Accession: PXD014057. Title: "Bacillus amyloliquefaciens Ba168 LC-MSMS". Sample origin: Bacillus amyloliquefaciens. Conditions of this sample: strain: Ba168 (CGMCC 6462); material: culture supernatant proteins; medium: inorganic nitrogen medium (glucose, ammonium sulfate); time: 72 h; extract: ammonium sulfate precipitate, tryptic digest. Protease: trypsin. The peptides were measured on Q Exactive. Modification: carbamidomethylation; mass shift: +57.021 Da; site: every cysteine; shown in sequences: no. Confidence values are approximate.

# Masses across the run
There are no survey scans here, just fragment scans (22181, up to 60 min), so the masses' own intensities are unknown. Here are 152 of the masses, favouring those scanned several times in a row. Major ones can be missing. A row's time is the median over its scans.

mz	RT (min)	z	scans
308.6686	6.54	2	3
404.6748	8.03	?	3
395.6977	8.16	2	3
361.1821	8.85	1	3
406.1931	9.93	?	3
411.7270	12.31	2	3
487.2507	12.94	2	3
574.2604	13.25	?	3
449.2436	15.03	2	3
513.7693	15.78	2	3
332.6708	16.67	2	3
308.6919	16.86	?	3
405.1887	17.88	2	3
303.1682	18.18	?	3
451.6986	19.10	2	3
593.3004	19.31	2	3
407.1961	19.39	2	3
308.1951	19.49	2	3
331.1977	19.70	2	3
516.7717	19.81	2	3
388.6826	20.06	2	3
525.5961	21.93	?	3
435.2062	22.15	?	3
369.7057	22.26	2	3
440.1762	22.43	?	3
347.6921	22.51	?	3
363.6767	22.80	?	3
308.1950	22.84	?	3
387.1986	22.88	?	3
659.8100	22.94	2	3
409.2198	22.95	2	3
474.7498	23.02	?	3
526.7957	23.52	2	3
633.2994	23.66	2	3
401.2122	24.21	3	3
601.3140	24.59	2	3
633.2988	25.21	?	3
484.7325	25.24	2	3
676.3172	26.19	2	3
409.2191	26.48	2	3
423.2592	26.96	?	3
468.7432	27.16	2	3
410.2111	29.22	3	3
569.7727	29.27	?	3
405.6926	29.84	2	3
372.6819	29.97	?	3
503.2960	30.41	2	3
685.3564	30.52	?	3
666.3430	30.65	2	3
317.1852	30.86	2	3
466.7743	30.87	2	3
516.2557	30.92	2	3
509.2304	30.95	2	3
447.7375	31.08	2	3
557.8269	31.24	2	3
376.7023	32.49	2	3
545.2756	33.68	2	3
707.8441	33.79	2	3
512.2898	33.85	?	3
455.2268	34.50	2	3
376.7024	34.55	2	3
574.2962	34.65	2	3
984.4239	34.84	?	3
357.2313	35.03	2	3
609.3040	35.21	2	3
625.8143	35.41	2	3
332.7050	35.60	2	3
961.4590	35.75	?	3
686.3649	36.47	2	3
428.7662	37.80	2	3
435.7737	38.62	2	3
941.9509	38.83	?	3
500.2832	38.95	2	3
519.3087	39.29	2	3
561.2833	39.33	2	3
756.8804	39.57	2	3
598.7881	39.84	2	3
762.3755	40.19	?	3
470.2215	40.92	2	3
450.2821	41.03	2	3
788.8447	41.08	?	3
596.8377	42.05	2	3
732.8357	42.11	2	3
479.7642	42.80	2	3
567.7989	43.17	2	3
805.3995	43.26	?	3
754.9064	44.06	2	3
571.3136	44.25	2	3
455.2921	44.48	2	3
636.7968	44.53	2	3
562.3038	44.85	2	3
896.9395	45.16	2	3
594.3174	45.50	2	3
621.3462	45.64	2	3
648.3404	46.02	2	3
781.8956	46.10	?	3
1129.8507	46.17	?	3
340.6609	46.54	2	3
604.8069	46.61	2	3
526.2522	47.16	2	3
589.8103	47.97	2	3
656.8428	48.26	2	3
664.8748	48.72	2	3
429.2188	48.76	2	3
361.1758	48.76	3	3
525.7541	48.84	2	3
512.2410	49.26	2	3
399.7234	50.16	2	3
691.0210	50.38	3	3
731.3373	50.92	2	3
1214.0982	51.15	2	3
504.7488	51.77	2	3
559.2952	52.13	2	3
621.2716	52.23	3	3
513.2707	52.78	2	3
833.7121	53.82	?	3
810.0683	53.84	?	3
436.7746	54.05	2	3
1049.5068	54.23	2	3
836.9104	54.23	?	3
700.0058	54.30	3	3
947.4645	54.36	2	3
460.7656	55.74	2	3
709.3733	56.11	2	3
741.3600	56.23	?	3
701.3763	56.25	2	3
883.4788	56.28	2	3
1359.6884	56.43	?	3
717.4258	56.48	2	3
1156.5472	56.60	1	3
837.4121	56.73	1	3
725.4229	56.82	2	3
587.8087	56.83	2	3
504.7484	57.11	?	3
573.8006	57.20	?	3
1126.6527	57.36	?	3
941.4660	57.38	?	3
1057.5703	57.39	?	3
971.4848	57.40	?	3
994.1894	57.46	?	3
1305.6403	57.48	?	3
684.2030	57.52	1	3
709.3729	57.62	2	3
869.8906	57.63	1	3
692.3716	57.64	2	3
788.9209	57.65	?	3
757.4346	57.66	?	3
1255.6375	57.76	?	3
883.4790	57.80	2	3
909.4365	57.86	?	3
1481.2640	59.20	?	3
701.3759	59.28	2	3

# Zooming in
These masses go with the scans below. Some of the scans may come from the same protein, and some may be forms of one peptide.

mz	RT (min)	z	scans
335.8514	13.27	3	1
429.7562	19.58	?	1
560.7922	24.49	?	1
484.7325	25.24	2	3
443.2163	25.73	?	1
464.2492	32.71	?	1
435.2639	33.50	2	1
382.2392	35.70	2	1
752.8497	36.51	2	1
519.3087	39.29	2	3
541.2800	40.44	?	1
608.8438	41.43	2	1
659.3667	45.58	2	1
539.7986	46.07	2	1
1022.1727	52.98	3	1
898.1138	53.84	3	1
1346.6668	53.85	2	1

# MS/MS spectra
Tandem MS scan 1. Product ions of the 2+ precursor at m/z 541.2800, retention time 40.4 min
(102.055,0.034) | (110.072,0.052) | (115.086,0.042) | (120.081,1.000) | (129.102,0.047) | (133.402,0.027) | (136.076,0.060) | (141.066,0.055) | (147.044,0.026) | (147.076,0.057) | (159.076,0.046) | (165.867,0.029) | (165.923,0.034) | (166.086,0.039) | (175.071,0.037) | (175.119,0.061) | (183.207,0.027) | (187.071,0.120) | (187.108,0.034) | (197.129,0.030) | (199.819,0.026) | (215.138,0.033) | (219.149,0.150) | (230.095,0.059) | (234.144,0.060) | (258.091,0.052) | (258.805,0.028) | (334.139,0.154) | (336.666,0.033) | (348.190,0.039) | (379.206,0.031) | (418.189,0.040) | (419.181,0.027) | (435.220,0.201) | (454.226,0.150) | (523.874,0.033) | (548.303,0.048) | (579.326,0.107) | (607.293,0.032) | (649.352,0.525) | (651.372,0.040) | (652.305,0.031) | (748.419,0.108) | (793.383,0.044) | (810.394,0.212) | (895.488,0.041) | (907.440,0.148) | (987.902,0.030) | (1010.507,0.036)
First choice: ADFVTLSNSK
Probability: 99%
From: Pectate lyase (PV946_07735, A0AAP4DHS4)
Peak identities: 234.144 (y2); 348.190 (y3); 435.220 (y4); 548.303 (y5); 649.352 (y6); 748.419 (y7); 895.488 (y8); 1010.507 (y9); 187.071 (b2); 334.139 (b3); 129.102 (y1-H2O); 418.189 (y4-NH3); 159.076 (a2); 197.129 (int(TL-H2O)); 215.138 (int(TL)); 120.081 (immonium F)

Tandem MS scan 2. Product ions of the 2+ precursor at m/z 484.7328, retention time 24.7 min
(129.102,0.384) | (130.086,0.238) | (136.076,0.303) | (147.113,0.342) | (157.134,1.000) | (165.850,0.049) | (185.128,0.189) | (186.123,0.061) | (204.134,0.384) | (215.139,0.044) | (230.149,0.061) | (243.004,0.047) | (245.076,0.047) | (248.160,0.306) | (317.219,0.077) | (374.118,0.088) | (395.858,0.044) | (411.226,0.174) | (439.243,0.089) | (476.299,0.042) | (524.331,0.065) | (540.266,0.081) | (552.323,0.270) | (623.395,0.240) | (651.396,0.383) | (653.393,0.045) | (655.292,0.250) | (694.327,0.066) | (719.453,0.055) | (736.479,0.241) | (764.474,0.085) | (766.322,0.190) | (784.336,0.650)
First choice: ALEDEYTK
Probability: 99%
From: DUF4879 domain-containing protein (PV946_16895, A0AAP4DJI0)
Peak identities: 147.113 (y1); 248.160 (y2); 411.226 (y3); 540.266 (y4); 655.292 (y5); 784.336 (y6); 185.128 (b2); 129.102 (y1-H2O); 130.086 (y1-NH3); 230.149 (y2-H2O); 766.322 (y6-H2O); 157.134 (a2); 245.076 (int(ED)); 374.118 (int(EDE)); 136.076 (immonium Y)
Likely co-fragmented peptide: RPGQLVIGK [z=2] - 204.134 (y2); 317.219 (y3); 439.243 (b4); 552.323 (b5); 651.396 (b6); 764.474 (b7)

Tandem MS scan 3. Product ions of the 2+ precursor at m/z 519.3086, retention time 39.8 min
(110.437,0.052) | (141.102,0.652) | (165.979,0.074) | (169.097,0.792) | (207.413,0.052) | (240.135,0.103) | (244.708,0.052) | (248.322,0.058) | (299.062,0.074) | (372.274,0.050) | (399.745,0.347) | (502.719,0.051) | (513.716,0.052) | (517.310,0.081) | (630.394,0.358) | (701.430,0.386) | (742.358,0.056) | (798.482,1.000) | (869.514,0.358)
First choice: APAPALTQIR
Probability: 99%
From: DUF4879 domain-containing protein (PV946_16895, A0AAP4DJI0)
Peak identities: 517.310 (y4); 630.394 (y5); 701.430 (y6); 798.482 (y7); 399.745 (y7 2+); 869.514 (y8); 169.097 (b2); 240.135 (b3); 141.102 (a2)

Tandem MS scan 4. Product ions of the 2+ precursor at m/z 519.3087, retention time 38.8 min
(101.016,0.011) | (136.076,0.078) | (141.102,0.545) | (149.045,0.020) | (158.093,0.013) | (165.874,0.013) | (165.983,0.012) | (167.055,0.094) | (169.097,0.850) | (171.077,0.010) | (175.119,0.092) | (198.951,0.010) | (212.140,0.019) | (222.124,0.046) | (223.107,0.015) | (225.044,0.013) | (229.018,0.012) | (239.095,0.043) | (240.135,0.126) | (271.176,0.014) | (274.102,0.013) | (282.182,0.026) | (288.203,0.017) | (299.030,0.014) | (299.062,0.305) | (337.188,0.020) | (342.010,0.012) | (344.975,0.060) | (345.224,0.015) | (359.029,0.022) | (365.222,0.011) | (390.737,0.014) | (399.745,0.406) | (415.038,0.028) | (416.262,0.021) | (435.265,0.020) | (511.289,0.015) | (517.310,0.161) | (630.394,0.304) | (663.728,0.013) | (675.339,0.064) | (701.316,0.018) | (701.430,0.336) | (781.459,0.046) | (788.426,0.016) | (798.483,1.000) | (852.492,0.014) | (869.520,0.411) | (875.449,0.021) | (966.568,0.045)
Same precursor as scan 3. Shared peaks include that scan's b2, b3, y4, y5, y6, y7, y7 2+ and y8.
First choice: APAPALTQIR
Probability: 99%
From: DUF4879 domain-containing protein (PV946_16895, A0AAP4DJI0)
Peak identities: 175.119 (y1); 288.203 (y2); 416.262 (y3); 517.310 (y4); 630.394 (y5); 701.430 (y6); 798.483 (y7); 399.745 (y7 2+); 869.520 (y8); 435.265 (y8 2+); 966.568 (y9); 169.097 (b2); 240.135 (b3); 337.188 (b4); 158.093 (y1-NH3); 271.176 (y2-NH3); 781.459 (y7-NH3); 390.737 (y7-H2O 2+); 852.492 (y8-NH3); 222.124 (b3-H2O); 141.102 (a2); 212.140 (a3); 282.182 (int(PAL)); 511.289 (int(PALTQ))

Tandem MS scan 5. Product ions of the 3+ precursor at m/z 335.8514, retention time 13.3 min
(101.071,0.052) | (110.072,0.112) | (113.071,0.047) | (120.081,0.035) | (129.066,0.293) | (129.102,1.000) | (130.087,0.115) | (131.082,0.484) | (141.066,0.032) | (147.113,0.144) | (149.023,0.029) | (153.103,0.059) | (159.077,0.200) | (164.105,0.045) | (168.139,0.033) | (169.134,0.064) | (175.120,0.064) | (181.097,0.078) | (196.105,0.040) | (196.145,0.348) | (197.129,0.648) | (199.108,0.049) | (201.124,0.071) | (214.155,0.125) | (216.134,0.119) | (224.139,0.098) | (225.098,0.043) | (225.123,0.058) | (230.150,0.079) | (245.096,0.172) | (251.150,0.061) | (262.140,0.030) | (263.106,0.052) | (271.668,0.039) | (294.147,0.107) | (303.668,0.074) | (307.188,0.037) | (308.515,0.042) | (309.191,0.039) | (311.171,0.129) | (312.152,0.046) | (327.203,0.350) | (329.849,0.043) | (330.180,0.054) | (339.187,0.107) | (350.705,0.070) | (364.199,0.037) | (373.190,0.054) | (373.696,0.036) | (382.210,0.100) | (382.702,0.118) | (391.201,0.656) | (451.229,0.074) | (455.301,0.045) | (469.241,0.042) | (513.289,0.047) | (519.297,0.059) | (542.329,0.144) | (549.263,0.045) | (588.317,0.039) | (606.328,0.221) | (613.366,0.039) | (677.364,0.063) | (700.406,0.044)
First choice: QISASKPM(+15.99)K
Probability: 99%
From: DUF4879 domain-containing protein (PV946_16895, A0AAP4DJI0)
Peak identities: 147.113 (y1); 294.147 (y2); 391.201 (y3); 196.105 (y3 2+); 519.297 (y4); 606.328 (y5); 303.668 (y5 2+); 677.364 (y6); 339.187 (y6 2+); 382.702 (y7 2+); 129.102 (y1-H2O); 130.087 (y1-NH3); 230.150 (y2-CH4SO); 327.203 (y3-CH4SO); 373.190 (y3-H2O); 164.105 (y3-CH4SO 2+); 455.301 (y4-CH4SO); 542.329 (y5-CH4SO); 588.317 (y5-H2O); 271.668 (y5-CH4SO 2+); 613.366 (y6-CH4SO); 307.188 (y6-CH4SO 2+); 350.705 (y7-CH4SO 2+); 373.696 (y7-H2O 2+); 224.139 (b2-H2O); 225.123 (b2-NH3); 311.171 (b3-H2O); 382.210 (b4-H2O); 469.241 (b5-H2O); 101.071 (a1); 214.155 (a2); 329.849 (precursor-H2O 3+); 330.180 (precursor-NH3 3+)

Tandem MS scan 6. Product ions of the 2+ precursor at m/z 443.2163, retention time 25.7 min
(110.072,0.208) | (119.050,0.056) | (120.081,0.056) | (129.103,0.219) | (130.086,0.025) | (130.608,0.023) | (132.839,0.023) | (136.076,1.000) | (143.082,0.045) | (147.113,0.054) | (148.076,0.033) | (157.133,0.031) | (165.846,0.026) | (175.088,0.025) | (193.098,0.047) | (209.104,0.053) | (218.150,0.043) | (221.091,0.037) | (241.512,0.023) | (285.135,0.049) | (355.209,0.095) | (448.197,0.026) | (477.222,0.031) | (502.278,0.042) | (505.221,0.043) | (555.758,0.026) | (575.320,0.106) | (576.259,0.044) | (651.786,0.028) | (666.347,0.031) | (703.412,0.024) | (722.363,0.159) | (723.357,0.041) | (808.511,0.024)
First choice: YGYFHAK
Probability: 99%
From: Pectate lyase (PV946_07735, A0AAP4DHS4)
Peak identities: 147.113 (y1); 218.150 (y2); 355.209 (y3); 502.278 (y4); 722.363 (y6); 221.091 (b2); 129.103 (y1-H2O); 130.086 (y1-NH3); 193.098 (a2); 209.104 (int(HA)); 285.135 (int(FH)); 448.197 (int(YFH)); 505.221 (int(GYFH)); 110.072 (immonium H); 120.081 (immonium F); 136.076 (immonium Y)

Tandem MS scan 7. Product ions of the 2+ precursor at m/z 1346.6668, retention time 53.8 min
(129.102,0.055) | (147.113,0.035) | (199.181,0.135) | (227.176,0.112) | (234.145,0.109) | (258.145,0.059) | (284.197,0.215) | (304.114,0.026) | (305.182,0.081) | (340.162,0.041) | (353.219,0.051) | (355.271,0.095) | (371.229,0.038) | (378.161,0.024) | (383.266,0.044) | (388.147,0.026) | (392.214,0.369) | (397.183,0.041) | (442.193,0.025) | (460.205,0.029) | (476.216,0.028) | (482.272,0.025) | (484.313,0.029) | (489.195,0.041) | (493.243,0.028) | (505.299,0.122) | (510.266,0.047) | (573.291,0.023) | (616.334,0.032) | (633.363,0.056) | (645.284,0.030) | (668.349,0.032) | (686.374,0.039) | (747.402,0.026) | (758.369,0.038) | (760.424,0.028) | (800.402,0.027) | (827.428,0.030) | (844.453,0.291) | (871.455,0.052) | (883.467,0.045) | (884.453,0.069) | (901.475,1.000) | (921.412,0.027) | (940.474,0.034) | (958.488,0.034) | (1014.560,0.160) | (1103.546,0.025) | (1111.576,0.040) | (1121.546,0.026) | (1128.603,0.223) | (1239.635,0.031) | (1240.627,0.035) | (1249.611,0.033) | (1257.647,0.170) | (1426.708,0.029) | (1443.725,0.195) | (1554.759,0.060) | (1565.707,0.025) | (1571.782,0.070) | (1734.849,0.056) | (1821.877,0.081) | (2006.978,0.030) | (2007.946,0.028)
First choice: IIGVTSDGQSYQWENIGPNQISASK
Probability: 99%
From: DUF4879 domain-containing protein (PV946_16895, A0AAP4DJI0)
Peak identities: 147.113 (y1); 234.145 (y2); 305.182 (y3); 392.214 (y4); 505.299 (y5); 633.363 (y6); 747.402 (y7); 844.453 (y8); 901.475 (y9); 1014.560 (y10); 1128.603 (y11); 1257.647 (y12); 1443.725 (y13); 1571.782 (y14); 1734.849 (y15); 1821.877 (y16); 227.176 (b2); 284.197 (b3); 383.266 (b4); 484.313 (b5); 686.374 (b7); 871.455 (b9); 958.488 (b10); 1121.546 (b11); 1249.611 (b12); 129.102 (y1-H2O); 616.334 (y6-NH3); 827.428 (y8-NH3); 883.467 (y9-H2O); 884.453 (y9-NH3); 1111.576 (y11-NH3); 1239.635 (y12-H2O); 1240.627 (y12-NH3); 1426.708 (y13-NH3); 1554.759 (y14-NH3); 940.474 (b10-H2O); 1103.546 (b11-H2O); 199.181 (a2); 355.271 (a4); 258.145 (int(GVT)); 304.114 (int(TSD)); 340.162 (int(PNQ)); 371.229 (int(IGVT)); 388.147 (int(SDGQ)); 397.183 (int(GPNQ))

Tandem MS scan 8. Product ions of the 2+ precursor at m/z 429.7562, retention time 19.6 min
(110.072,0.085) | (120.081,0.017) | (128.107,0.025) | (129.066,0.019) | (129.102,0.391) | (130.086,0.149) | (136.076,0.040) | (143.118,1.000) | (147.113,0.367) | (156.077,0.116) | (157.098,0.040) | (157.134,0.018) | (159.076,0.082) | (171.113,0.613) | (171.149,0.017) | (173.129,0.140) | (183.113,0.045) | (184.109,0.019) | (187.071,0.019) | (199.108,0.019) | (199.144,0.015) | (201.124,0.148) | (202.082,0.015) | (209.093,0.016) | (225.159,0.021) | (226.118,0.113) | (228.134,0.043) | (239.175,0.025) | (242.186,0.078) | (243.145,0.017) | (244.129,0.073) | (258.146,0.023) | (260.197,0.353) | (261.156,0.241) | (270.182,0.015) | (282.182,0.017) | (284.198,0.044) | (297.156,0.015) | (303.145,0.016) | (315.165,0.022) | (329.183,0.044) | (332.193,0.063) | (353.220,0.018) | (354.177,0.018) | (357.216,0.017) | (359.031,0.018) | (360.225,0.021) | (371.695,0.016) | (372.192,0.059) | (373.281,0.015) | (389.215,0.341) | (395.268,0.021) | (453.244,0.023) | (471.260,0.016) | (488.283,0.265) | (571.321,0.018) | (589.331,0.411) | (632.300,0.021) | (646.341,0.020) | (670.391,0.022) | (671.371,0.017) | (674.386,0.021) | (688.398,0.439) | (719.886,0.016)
First choice: AVVTVGANK
Probability: 99%
From: Pectate lyase (PV946_07735, A0AAP4DHS4)
Peak identities: 147.113 (y1); 261.156 (y2); 332.193 (y3); 389.215 (y4); 488.283 (y5); 589.331 (y6); 688.398 (y7); 171.113 (b2); 270.182 (b3); 129.102 (y1-H2O); 130.086 (y1-NH3); 243.145 (y2-H2O); 244.129 (y2-NH3); 315.165 (y3-NH3); 372.192 (y4-NH3); 471.260 (y5-NH3); 571.321 (y6-H2O); 670.391 (y7-H2O); 671.371 (y7-NH3); 353.220 (b4-H2O); 143.118 (a2); 242.186 (a3); 129.066 (int(GA)); 157.098 (int(VG)); 171.149 (int(VV-CO)); 173.129 (int(VT-CO)); 183.113 (int(VT-H2O)); 199.144 (int(VV)); 201.124 (int(VT)); 228.134 (int(VGA)); 258.146 (int(TVG)); 329.183 (int(TVGA)); 357.216 (int(VTVG))

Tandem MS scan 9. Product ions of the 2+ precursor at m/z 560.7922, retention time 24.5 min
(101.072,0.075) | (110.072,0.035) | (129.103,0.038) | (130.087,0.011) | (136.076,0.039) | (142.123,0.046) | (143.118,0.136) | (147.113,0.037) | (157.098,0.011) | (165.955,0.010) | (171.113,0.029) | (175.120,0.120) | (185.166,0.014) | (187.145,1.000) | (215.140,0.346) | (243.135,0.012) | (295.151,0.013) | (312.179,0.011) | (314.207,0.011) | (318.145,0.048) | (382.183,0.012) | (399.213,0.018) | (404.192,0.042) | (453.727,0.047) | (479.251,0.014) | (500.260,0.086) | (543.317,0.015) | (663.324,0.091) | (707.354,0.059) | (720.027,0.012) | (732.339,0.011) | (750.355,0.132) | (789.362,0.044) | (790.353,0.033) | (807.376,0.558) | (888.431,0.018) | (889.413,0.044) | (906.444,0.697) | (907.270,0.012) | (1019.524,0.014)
First choice: TIVGSYTSHR
Probability: 99%
From: Pectate lyase (PV946_07735, A0AAP4DHS4)
Peak identities: 175.120 (y1); 312.179 (y2); 399.213 (y3); 500.260 (y4); 663.324 (y5); 750.355 (y6); 807.376 (y7); 404.192 (y7 2+); 906.444 (y8); 453.727 (y8 2+); 1019.524 (y9); 215.140 (b2); 314.207 (b3); 295.151 (y2-NH3); 382.183 (y3-NH3); 732.339 (y6-H2O); 789.362 (y7-H2O); 790.353 (y7-NH3); 888.431 (y8-H2O); 889.413 (y8-NH3); 187.145 (a2); 129.103 (int(VG-CO)); 157.098 (int(VG)); 110.072 (immonium H); 136.076 (immonium Y)

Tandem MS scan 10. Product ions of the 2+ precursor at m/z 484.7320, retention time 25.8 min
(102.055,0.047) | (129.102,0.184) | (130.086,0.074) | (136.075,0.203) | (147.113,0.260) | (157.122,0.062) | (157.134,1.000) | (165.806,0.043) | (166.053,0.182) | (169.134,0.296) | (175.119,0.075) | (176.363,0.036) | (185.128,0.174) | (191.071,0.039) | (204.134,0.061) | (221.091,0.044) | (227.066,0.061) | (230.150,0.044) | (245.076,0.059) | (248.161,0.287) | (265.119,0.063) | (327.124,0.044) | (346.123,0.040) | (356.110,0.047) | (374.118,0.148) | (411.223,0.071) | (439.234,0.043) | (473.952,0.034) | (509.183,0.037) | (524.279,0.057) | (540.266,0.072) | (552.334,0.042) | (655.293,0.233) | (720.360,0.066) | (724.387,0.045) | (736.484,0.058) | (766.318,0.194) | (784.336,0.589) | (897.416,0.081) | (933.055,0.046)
Same precursor as scan 2. Recurring here: that scan's b2, y1, y2, y3, y4, y5 and y6.
First choice: ALEDEYTK
Probability: 99%
From: DUF4879 domain-containing protein (PV946_16895, A0AAP4DJI0)
Peak identities: 147.113 (y1); 248.161 (y2); 411.223 (y3); 540.266 (y4); 655.293 (y5); 784.336 (y6); 897.416 (y7); 185.128 (b2); 129.102 (y1-H2O); 130.086 (y1-NH3); 230.150 (y2-H2O); 766.318 (y6-H2O); 157.134 (a2); 227.066 (int(ED-H2O)); 245.076 (int(ED)); 265.119 (int(YT)); 356.110 (int(EDE-H2O)); 374.118 (int(EDE)); 509.183 (int(DEYT)); 102.055 (immonium E); 136.075 (immonium Y)

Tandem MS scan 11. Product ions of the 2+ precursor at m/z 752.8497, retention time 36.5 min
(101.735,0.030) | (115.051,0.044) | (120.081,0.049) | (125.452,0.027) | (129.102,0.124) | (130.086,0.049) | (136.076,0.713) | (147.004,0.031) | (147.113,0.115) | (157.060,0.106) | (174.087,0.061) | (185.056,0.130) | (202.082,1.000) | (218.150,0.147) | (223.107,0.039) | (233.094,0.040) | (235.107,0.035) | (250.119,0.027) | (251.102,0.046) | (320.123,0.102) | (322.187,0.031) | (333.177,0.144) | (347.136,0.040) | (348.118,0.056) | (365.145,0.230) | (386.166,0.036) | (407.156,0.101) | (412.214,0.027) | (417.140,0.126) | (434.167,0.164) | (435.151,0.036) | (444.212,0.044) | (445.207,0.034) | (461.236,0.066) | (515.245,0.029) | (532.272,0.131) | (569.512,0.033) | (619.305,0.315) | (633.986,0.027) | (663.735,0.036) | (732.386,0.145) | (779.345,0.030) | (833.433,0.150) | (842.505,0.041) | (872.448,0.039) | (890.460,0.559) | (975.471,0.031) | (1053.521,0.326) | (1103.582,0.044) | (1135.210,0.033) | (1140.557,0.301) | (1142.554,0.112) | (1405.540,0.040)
First choice: SNYSYGTLSAQDAK
Probability: 99%
From: Pectate lyase (PV946_07735, A0AAP4DHS4)
Peak identities: 147.113 (y1); 218.150 (y2); 333.177 (y3); 461.236 (y4); 532.272 (y5); 619.305 (y6); 732.386 (y7); 833.433 (y8); 890.460 (y9); 1053.521 (y10); 1140.557 (y11); 202.082 (b2); 365.145 (b3); 129.102 (y1-H2O); 130.086 (y1-NH3); 444.212 (y4-NH3); 515.245 (y5-NH3); 872.448 (y9-H2O); 185.056 (b2-NH3); 347.136 (b3-H2O); 348.118 (b3-NH3); 434.167 (b4-H2O); 435.151 (b4-NH3); 174.087 (a2); 223.107 (int(YS-CO)); 233.094 (int(YS-H2O)); 251.102 (int(YS)); 386.166 (int(AQDA)); 136.076 (immonium Y)

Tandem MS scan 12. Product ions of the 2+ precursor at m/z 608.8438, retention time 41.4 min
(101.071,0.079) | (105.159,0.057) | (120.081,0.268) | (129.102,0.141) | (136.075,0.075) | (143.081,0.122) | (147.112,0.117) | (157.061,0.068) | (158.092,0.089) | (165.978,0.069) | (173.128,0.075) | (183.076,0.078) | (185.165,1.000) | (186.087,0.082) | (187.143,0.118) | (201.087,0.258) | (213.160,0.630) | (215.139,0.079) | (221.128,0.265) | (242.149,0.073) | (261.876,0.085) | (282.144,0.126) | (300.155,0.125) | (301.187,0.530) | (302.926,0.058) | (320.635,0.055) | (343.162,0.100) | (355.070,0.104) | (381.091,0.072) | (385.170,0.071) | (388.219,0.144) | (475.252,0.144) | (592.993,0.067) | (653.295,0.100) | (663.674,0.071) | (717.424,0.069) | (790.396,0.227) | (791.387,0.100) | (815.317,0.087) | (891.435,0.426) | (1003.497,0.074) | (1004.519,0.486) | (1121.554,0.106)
First choice: IVITSDISSPGK
Probability: 99%
From: Pectate lyase (PV946_07735, A0AAP4DHS4)
Peak identities: 147.112 (y1); 301.187 (y3); 388.219 (y4); 475.252 (y5); 790.396 (y8); 891.435 (y9); 1004.519 (y10); 213.160 (b2); 129.102 (y1-H2O); 185.165 (a2); 187.143 (int(IT-CO)); 215.139 (int(IT))

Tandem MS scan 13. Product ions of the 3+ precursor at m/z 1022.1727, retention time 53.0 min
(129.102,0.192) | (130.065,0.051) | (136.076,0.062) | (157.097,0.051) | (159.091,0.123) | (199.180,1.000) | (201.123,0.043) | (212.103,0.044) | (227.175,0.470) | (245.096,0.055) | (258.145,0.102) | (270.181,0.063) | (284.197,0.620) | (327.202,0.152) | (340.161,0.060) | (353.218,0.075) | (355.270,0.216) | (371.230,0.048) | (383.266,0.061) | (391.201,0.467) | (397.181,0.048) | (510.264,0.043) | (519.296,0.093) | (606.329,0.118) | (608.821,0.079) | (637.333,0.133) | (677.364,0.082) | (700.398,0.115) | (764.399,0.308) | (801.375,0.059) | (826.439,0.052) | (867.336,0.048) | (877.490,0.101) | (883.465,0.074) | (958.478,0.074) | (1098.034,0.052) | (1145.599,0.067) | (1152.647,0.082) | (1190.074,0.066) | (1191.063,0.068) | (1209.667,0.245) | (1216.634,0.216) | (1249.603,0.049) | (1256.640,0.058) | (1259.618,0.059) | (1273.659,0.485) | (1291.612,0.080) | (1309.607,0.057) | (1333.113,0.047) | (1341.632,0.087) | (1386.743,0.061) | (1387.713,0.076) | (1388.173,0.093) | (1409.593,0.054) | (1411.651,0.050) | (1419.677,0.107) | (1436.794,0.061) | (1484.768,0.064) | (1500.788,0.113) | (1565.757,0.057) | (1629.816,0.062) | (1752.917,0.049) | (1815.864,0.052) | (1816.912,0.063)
Compared with scan 5, the neutral mass is about 2058.96 Da heavier. Recurring here: scan 5's y3, y4, y5 and y6.
First choice: IIGVTSDGQSYQWENIGPNQISASKPM(+15.99)K
Probability: 98%
From: DUF4879 domain-containing protein (PV946_16895, A0AAP4DJI0)
Peak identities: 391.201 (y3); 519.296 (y4); 606.329 (y5); 677.364 (y6); 764.399 (y7); 877.490 (y8); 1216.634 (y11); 608.821 (y11 2+); 1273.659 (y12); 637.333 (y12 2+); 1386.743 (y13); 1500.788 (y14); 1629.816 (y15); 1190.074 (y21 2+); 1341.632 (y24 2+); 1419.677 (y26 2+); 227.175 (b2); 284.197 (b3); 383.266 (b4); 958.478 (b10); 1249.603 (b12); 129.102 (y1-H2O); 327.202 (y3-CH4SO); 700.398 (y7-CH4SO); 1209.667 (y12-CH4SO); 1256.640 (y12-NH3); 1436.794 (y14-CH4SO); 1333.113 (y24-NH3 2+); 199.180 (a2); 355.270 (a4); 157.097 (int(GV)); 201.123 (int(VT)); 212.103 (int(PN)); 245.096 (int(PM(+15.99))); 258.145 (int(GVT)); 270.181 (int(IGV)); 340.161 (int(PNQ)); 371.230 (int(IGVT)); 397.181 (int(GPNQ)); 136.076 (immonium Y); 159.091 (immonium W)

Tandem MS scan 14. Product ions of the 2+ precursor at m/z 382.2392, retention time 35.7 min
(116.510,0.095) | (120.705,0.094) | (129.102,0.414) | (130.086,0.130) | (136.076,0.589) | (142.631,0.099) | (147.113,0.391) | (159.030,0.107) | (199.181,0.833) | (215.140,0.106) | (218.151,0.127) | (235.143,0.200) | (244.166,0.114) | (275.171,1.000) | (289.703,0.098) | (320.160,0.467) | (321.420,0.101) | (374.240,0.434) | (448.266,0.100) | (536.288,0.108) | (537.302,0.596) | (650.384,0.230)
First choice: LLYVGAK
Probability: 99%
From: Pectate lyase (PV946_07735, A0AAP4DHS4)
Peak identities: 147.113 (y1); 218.151 (y2); 275.171 (y3); 374.240 (y4); 537.302 (y5); 650.384 (y6); 129.102 (y1-H2O); 130.086 (y1-NH3); 199.181 (a2); 320.160 (int(YVG)); 136.076 (immonium Y)

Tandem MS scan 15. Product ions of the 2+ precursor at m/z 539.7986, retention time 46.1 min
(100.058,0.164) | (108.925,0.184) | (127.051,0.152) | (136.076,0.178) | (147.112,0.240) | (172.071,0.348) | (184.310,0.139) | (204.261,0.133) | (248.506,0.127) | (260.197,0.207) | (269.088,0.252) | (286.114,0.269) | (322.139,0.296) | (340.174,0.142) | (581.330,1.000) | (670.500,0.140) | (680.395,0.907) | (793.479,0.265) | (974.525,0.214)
First choice: NGNIVTGYIK
Probability: 99%
From: DUF4879 domain-containing protein (PV946_16895, A0AAP4DJI0)
Peak identities: 147.112 (y1); 260.197 (y2); 581.330 (y5); 680.395 (y6); 793.479 (y7); 172.071 (b2); 286.114 (b3); 269.088 (b3-NH3); 322.139 (int(TGY)); 136.076 (immonium Y)

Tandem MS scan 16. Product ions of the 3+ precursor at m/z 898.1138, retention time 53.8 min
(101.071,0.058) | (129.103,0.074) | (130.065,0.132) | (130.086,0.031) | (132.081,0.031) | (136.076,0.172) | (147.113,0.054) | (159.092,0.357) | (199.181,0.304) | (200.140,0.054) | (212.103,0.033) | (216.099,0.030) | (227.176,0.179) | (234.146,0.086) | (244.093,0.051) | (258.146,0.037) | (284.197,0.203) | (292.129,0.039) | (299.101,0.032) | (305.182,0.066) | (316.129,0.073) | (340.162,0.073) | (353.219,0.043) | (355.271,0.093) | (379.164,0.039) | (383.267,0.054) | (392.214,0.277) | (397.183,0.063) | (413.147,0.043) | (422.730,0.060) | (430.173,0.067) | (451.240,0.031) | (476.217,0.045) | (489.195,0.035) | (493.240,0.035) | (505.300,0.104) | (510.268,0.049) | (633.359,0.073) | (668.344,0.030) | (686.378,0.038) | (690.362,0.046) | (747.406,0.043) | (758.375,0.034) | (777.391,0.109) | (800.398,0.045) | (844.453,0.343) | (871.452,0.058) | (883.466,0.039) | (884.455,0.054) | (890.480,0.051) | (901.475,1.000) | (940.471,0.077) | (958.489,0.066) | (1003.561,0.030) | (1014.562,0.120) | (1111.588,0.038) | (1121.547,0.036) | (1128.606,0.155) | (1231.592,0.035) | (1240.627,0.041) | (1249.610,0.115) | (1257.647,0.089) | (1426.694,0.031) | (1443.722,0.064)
The same neutral mass as scan 7, in a different charge state and at about the same time. Recurring here: scan 7's y6, y7, y8, y9, y10, y11, y12 and y13.
First choice: IIGVTSDGQSYQWENIGPNQISASK
Probability: 99%
From: DUF4879 domain-containing protein (PV946_16895, A0AAP4DJI0)
Peak identities: 147.113 (y1); 234.146 (y2); 305.182 (y3); 392.214 (y4); 505.300 (y5); 633.359 (y6); 747.406 (y7); 844.453 (y8); 422.730 (y8 2+); 901.475 (y9); 451.240 (y9 2+); 1014.562 (y10); 1128.606 (y11); 1257.647 (y12); 1443.722 (y13); 227.176 (b2); 284.197 (b3); 383.267 (b4); 686.378 (b7); 871.452 (b9); 958.489 (b10); 1121.547 (b11); 1249.610 (b12); 129.103 (y1-H2O); 130.086 (y1-NH3); 883.466 (y9-H2O); 884.455 (y9-NH3); 1111.588 (y11-NH3); 1240.627 (y12-NH3); 1426.694 (y13-NH3); 777.391 (y14-H2O 2+); 940.471 (b10-H2O); 1231.592 (b12-H2O); 199.181 (a2); 355.271 (a4); 212.103 (int(PN)); 216.099 (int(QS)); 244.093 (int(EN)); 258.146 (int(GVT)); 292.129 (int(YQ)); 316.129 (int(WE)); 340.162 (int(PNQ)); 379.164 (int(QSY)); 397.183 (int(GPNQ)); 430.173 (int(WEN)); 101.071 (immonium Q); 136.076 (immonium Y); 159.092 (immonium W)

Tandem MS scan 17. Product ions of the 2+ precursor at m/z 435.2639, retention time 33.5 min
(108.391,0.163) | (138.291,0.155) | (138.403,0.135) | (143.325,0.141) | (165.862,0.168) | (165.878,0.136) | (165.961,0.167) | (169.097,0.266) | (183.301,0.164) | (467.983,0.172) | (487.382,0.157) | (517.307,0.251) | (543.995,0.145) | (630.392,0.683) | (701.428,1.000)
Compared with scan 3, this peptide measures about 168.09 Da lighter. Shared peaks include scan 3's b2, y4, y5 and y6.
First choice: APALTQIR
Probability: 80%
From: DUF4879 domain-containing protein (PV946_16895, A0AAP4DJI0), if the peptide is right
Peak identities: 517.307 (y4); 630.392 (y5); 701.428 (y6); 169.097 (b2)

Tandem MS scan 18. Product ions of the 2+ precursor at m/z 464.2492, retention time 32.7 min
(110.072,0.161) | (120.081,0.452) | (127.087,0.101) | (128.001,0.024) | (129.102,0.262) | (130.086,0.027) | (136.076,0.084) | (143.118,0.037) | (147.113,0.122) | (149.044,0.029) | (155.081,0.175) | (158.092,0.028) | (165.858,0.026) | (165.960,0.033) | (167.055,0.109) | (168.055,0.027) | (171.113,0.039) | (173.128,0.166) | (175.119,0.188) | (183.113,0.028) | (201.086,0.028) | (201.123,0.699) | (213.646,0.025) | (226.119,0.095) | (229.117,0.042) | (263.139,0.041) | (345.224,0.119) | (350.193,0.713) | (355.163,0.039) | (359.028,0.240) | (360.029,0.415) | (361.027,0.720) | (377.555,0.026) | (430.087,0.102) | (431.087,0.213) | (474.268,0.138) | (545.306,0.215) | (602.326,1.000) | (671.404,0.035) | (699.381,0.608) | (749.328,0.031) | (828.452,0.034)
First choice: DLPGAEAVR
Probability: 99%
From: Oxidoreductase (PV946_17330, A0AAP3YH64)
Peak identities: 175.119 (y1); 345.224 (y3); 474.268 (y4); 545.306 (y5); 602.326 (y6); 699.381 (y7); 350.193 (y7 2+); 229.117 (b2); 158.092 (y1-NH3); 201.123 (a2); 127.087 (int(PG-CO)); 143.118 (int(AV-CO)); 155.081 (int(PG)); 171.113 (int(AV)); 201.086 (int(AE)); 226.119 (int(PGA)); 355.163 (int(PGAE))

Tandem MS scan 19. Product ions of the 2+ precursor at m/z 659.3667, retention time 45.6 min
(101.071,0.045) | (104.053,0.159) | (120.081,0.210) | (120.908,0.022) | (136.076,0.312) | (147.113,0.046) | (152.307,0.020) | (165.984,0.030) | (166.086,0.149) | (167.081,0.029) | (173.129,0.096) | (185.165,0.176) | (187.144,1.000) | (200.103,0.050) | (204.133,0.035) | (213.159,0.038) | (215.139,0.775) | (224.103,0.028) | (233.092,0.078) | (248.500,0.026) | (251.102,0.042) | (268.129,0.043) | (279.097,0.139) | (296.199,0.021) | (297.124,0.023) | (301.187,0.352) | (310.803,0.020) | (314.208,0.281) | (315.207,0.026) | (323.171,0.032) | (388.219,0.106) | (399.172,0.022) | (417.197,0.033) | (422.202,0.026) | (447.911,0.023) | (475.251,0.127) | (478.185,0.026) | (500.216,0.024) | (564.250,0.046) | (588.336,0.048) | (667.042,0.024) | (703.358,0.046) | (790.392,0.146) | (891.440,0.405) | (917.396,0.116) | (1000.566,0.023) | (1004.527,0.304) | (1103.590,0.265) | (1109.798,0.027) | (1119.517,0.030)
Compared with scan 12, this peptide measures about 101.05 Da heavier. Recurring here: scan 12's y1, y3, y4, y5, y8, y9 and y10. Moved by the same mass: scan 12's b2 to 314.208 (b3 here).
First choice: TIVITSDISSPGK
Probability: 99%
From: Pectate lyase (PV946_07735, A0AAP4DHS4)
Peak identities: 147.113 (y1); 204.133 (y2); 301.187 (y3); 388.219 (y4); 475.251 (y5); 588.336 (y6); 703.358 (y7); 790.392 (y8); 891.440 (y9); 1004.527 (y10); 1103.590 (y11); 215.139 (b2); 314.208 (b3); 296.199 (b3-H2O); 187.144 (a2); 185.165 (int(IV-CO)); 213.159 (int(IV)); 417.197 (int(ITSD))

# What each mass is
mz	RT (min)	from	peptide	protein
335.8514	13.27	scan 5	QISASKPM(+15.99)K	DUF4879 domain-containing protein (A0AAP4DJI0)
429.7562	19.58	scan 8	AVVTVGANK	Pectate lyase (A0AAP4DHS4)
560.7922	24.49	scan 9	TIVGSYTSHR	Pectate lyase (A0AAP4DHS4)
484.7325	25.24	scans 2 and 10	ALEDEYTK	DUF4879 domain-containing protein (A0AAP4DJI0)
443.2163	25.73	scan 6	YGYFHAK	Pectate lyase (A0AAP4DHS4)
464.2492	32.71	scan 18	DLPGAEAVR	Oxidoreductase (A0AAP3YH64)
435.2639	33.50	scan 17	APALTQIR (uncertain)	DUF4879 domain-containing protein (A0AAP4DJI0), if the peptide is right
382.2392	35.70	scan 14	LLYVGAK	Pectate lyase (A0AAP4DHS4)
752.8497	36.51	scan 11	SNYSYGTLSAQDAK	Pectate lyase (A0AAP4DHS4)
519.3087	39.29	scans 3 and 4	APAPALTQIR	DUF4879 domain-containing protein (A0AAP4DJI0)
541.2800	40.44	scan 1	ADFVTLSNSK	Pectate lyase (A0AAP4DHS4)
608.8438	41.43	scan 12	IVITSDISSPGK	Pectate lyase (A0AAP4DHS4)
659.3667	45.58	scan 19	TIVITSDISSPGK	Pectate lyase (A0AAP4DHS4)
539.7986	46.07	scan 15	NGNIVTGYIK	DUF4879 domain-containing protein (A0AAP4DJI0)
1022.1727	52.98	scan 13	IIGVTSDGQSYQWENIGPNQISASKPM(+15.99)K	DUF4879 domain-containing protein (A0AAP4DJI0)
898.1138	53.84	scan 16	IIGVTSDGQSYQWENIGPNQISASK	DUF4879 domain-containing protein (A0AAP4DJI0)
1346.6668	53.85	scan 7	IIGVTSDGQSYQWENIGPNQISASK	DUF4879 domain-containing protein (A0AAP4DJI0)

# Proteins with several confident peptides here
- Scans 1, 6, 8, 9, 11, 12, 14 and 19: 8 peptides of Pectate lyase (PV946_07735, A0AAP4DHS4). These scans cover residues 89-120, 187-203, 251-257 and 324-337 of its 354 residues.
- Scans 2, 3, 4, 5, 7, 10, 13, 15 and 16: 6 peptides of DUF4879 domain-containing protein (PV946_16895, A0AAP4DJI0). These scans cover residues 30-67 and 102-119 of its 158 residues. Scan 17 may belong here too.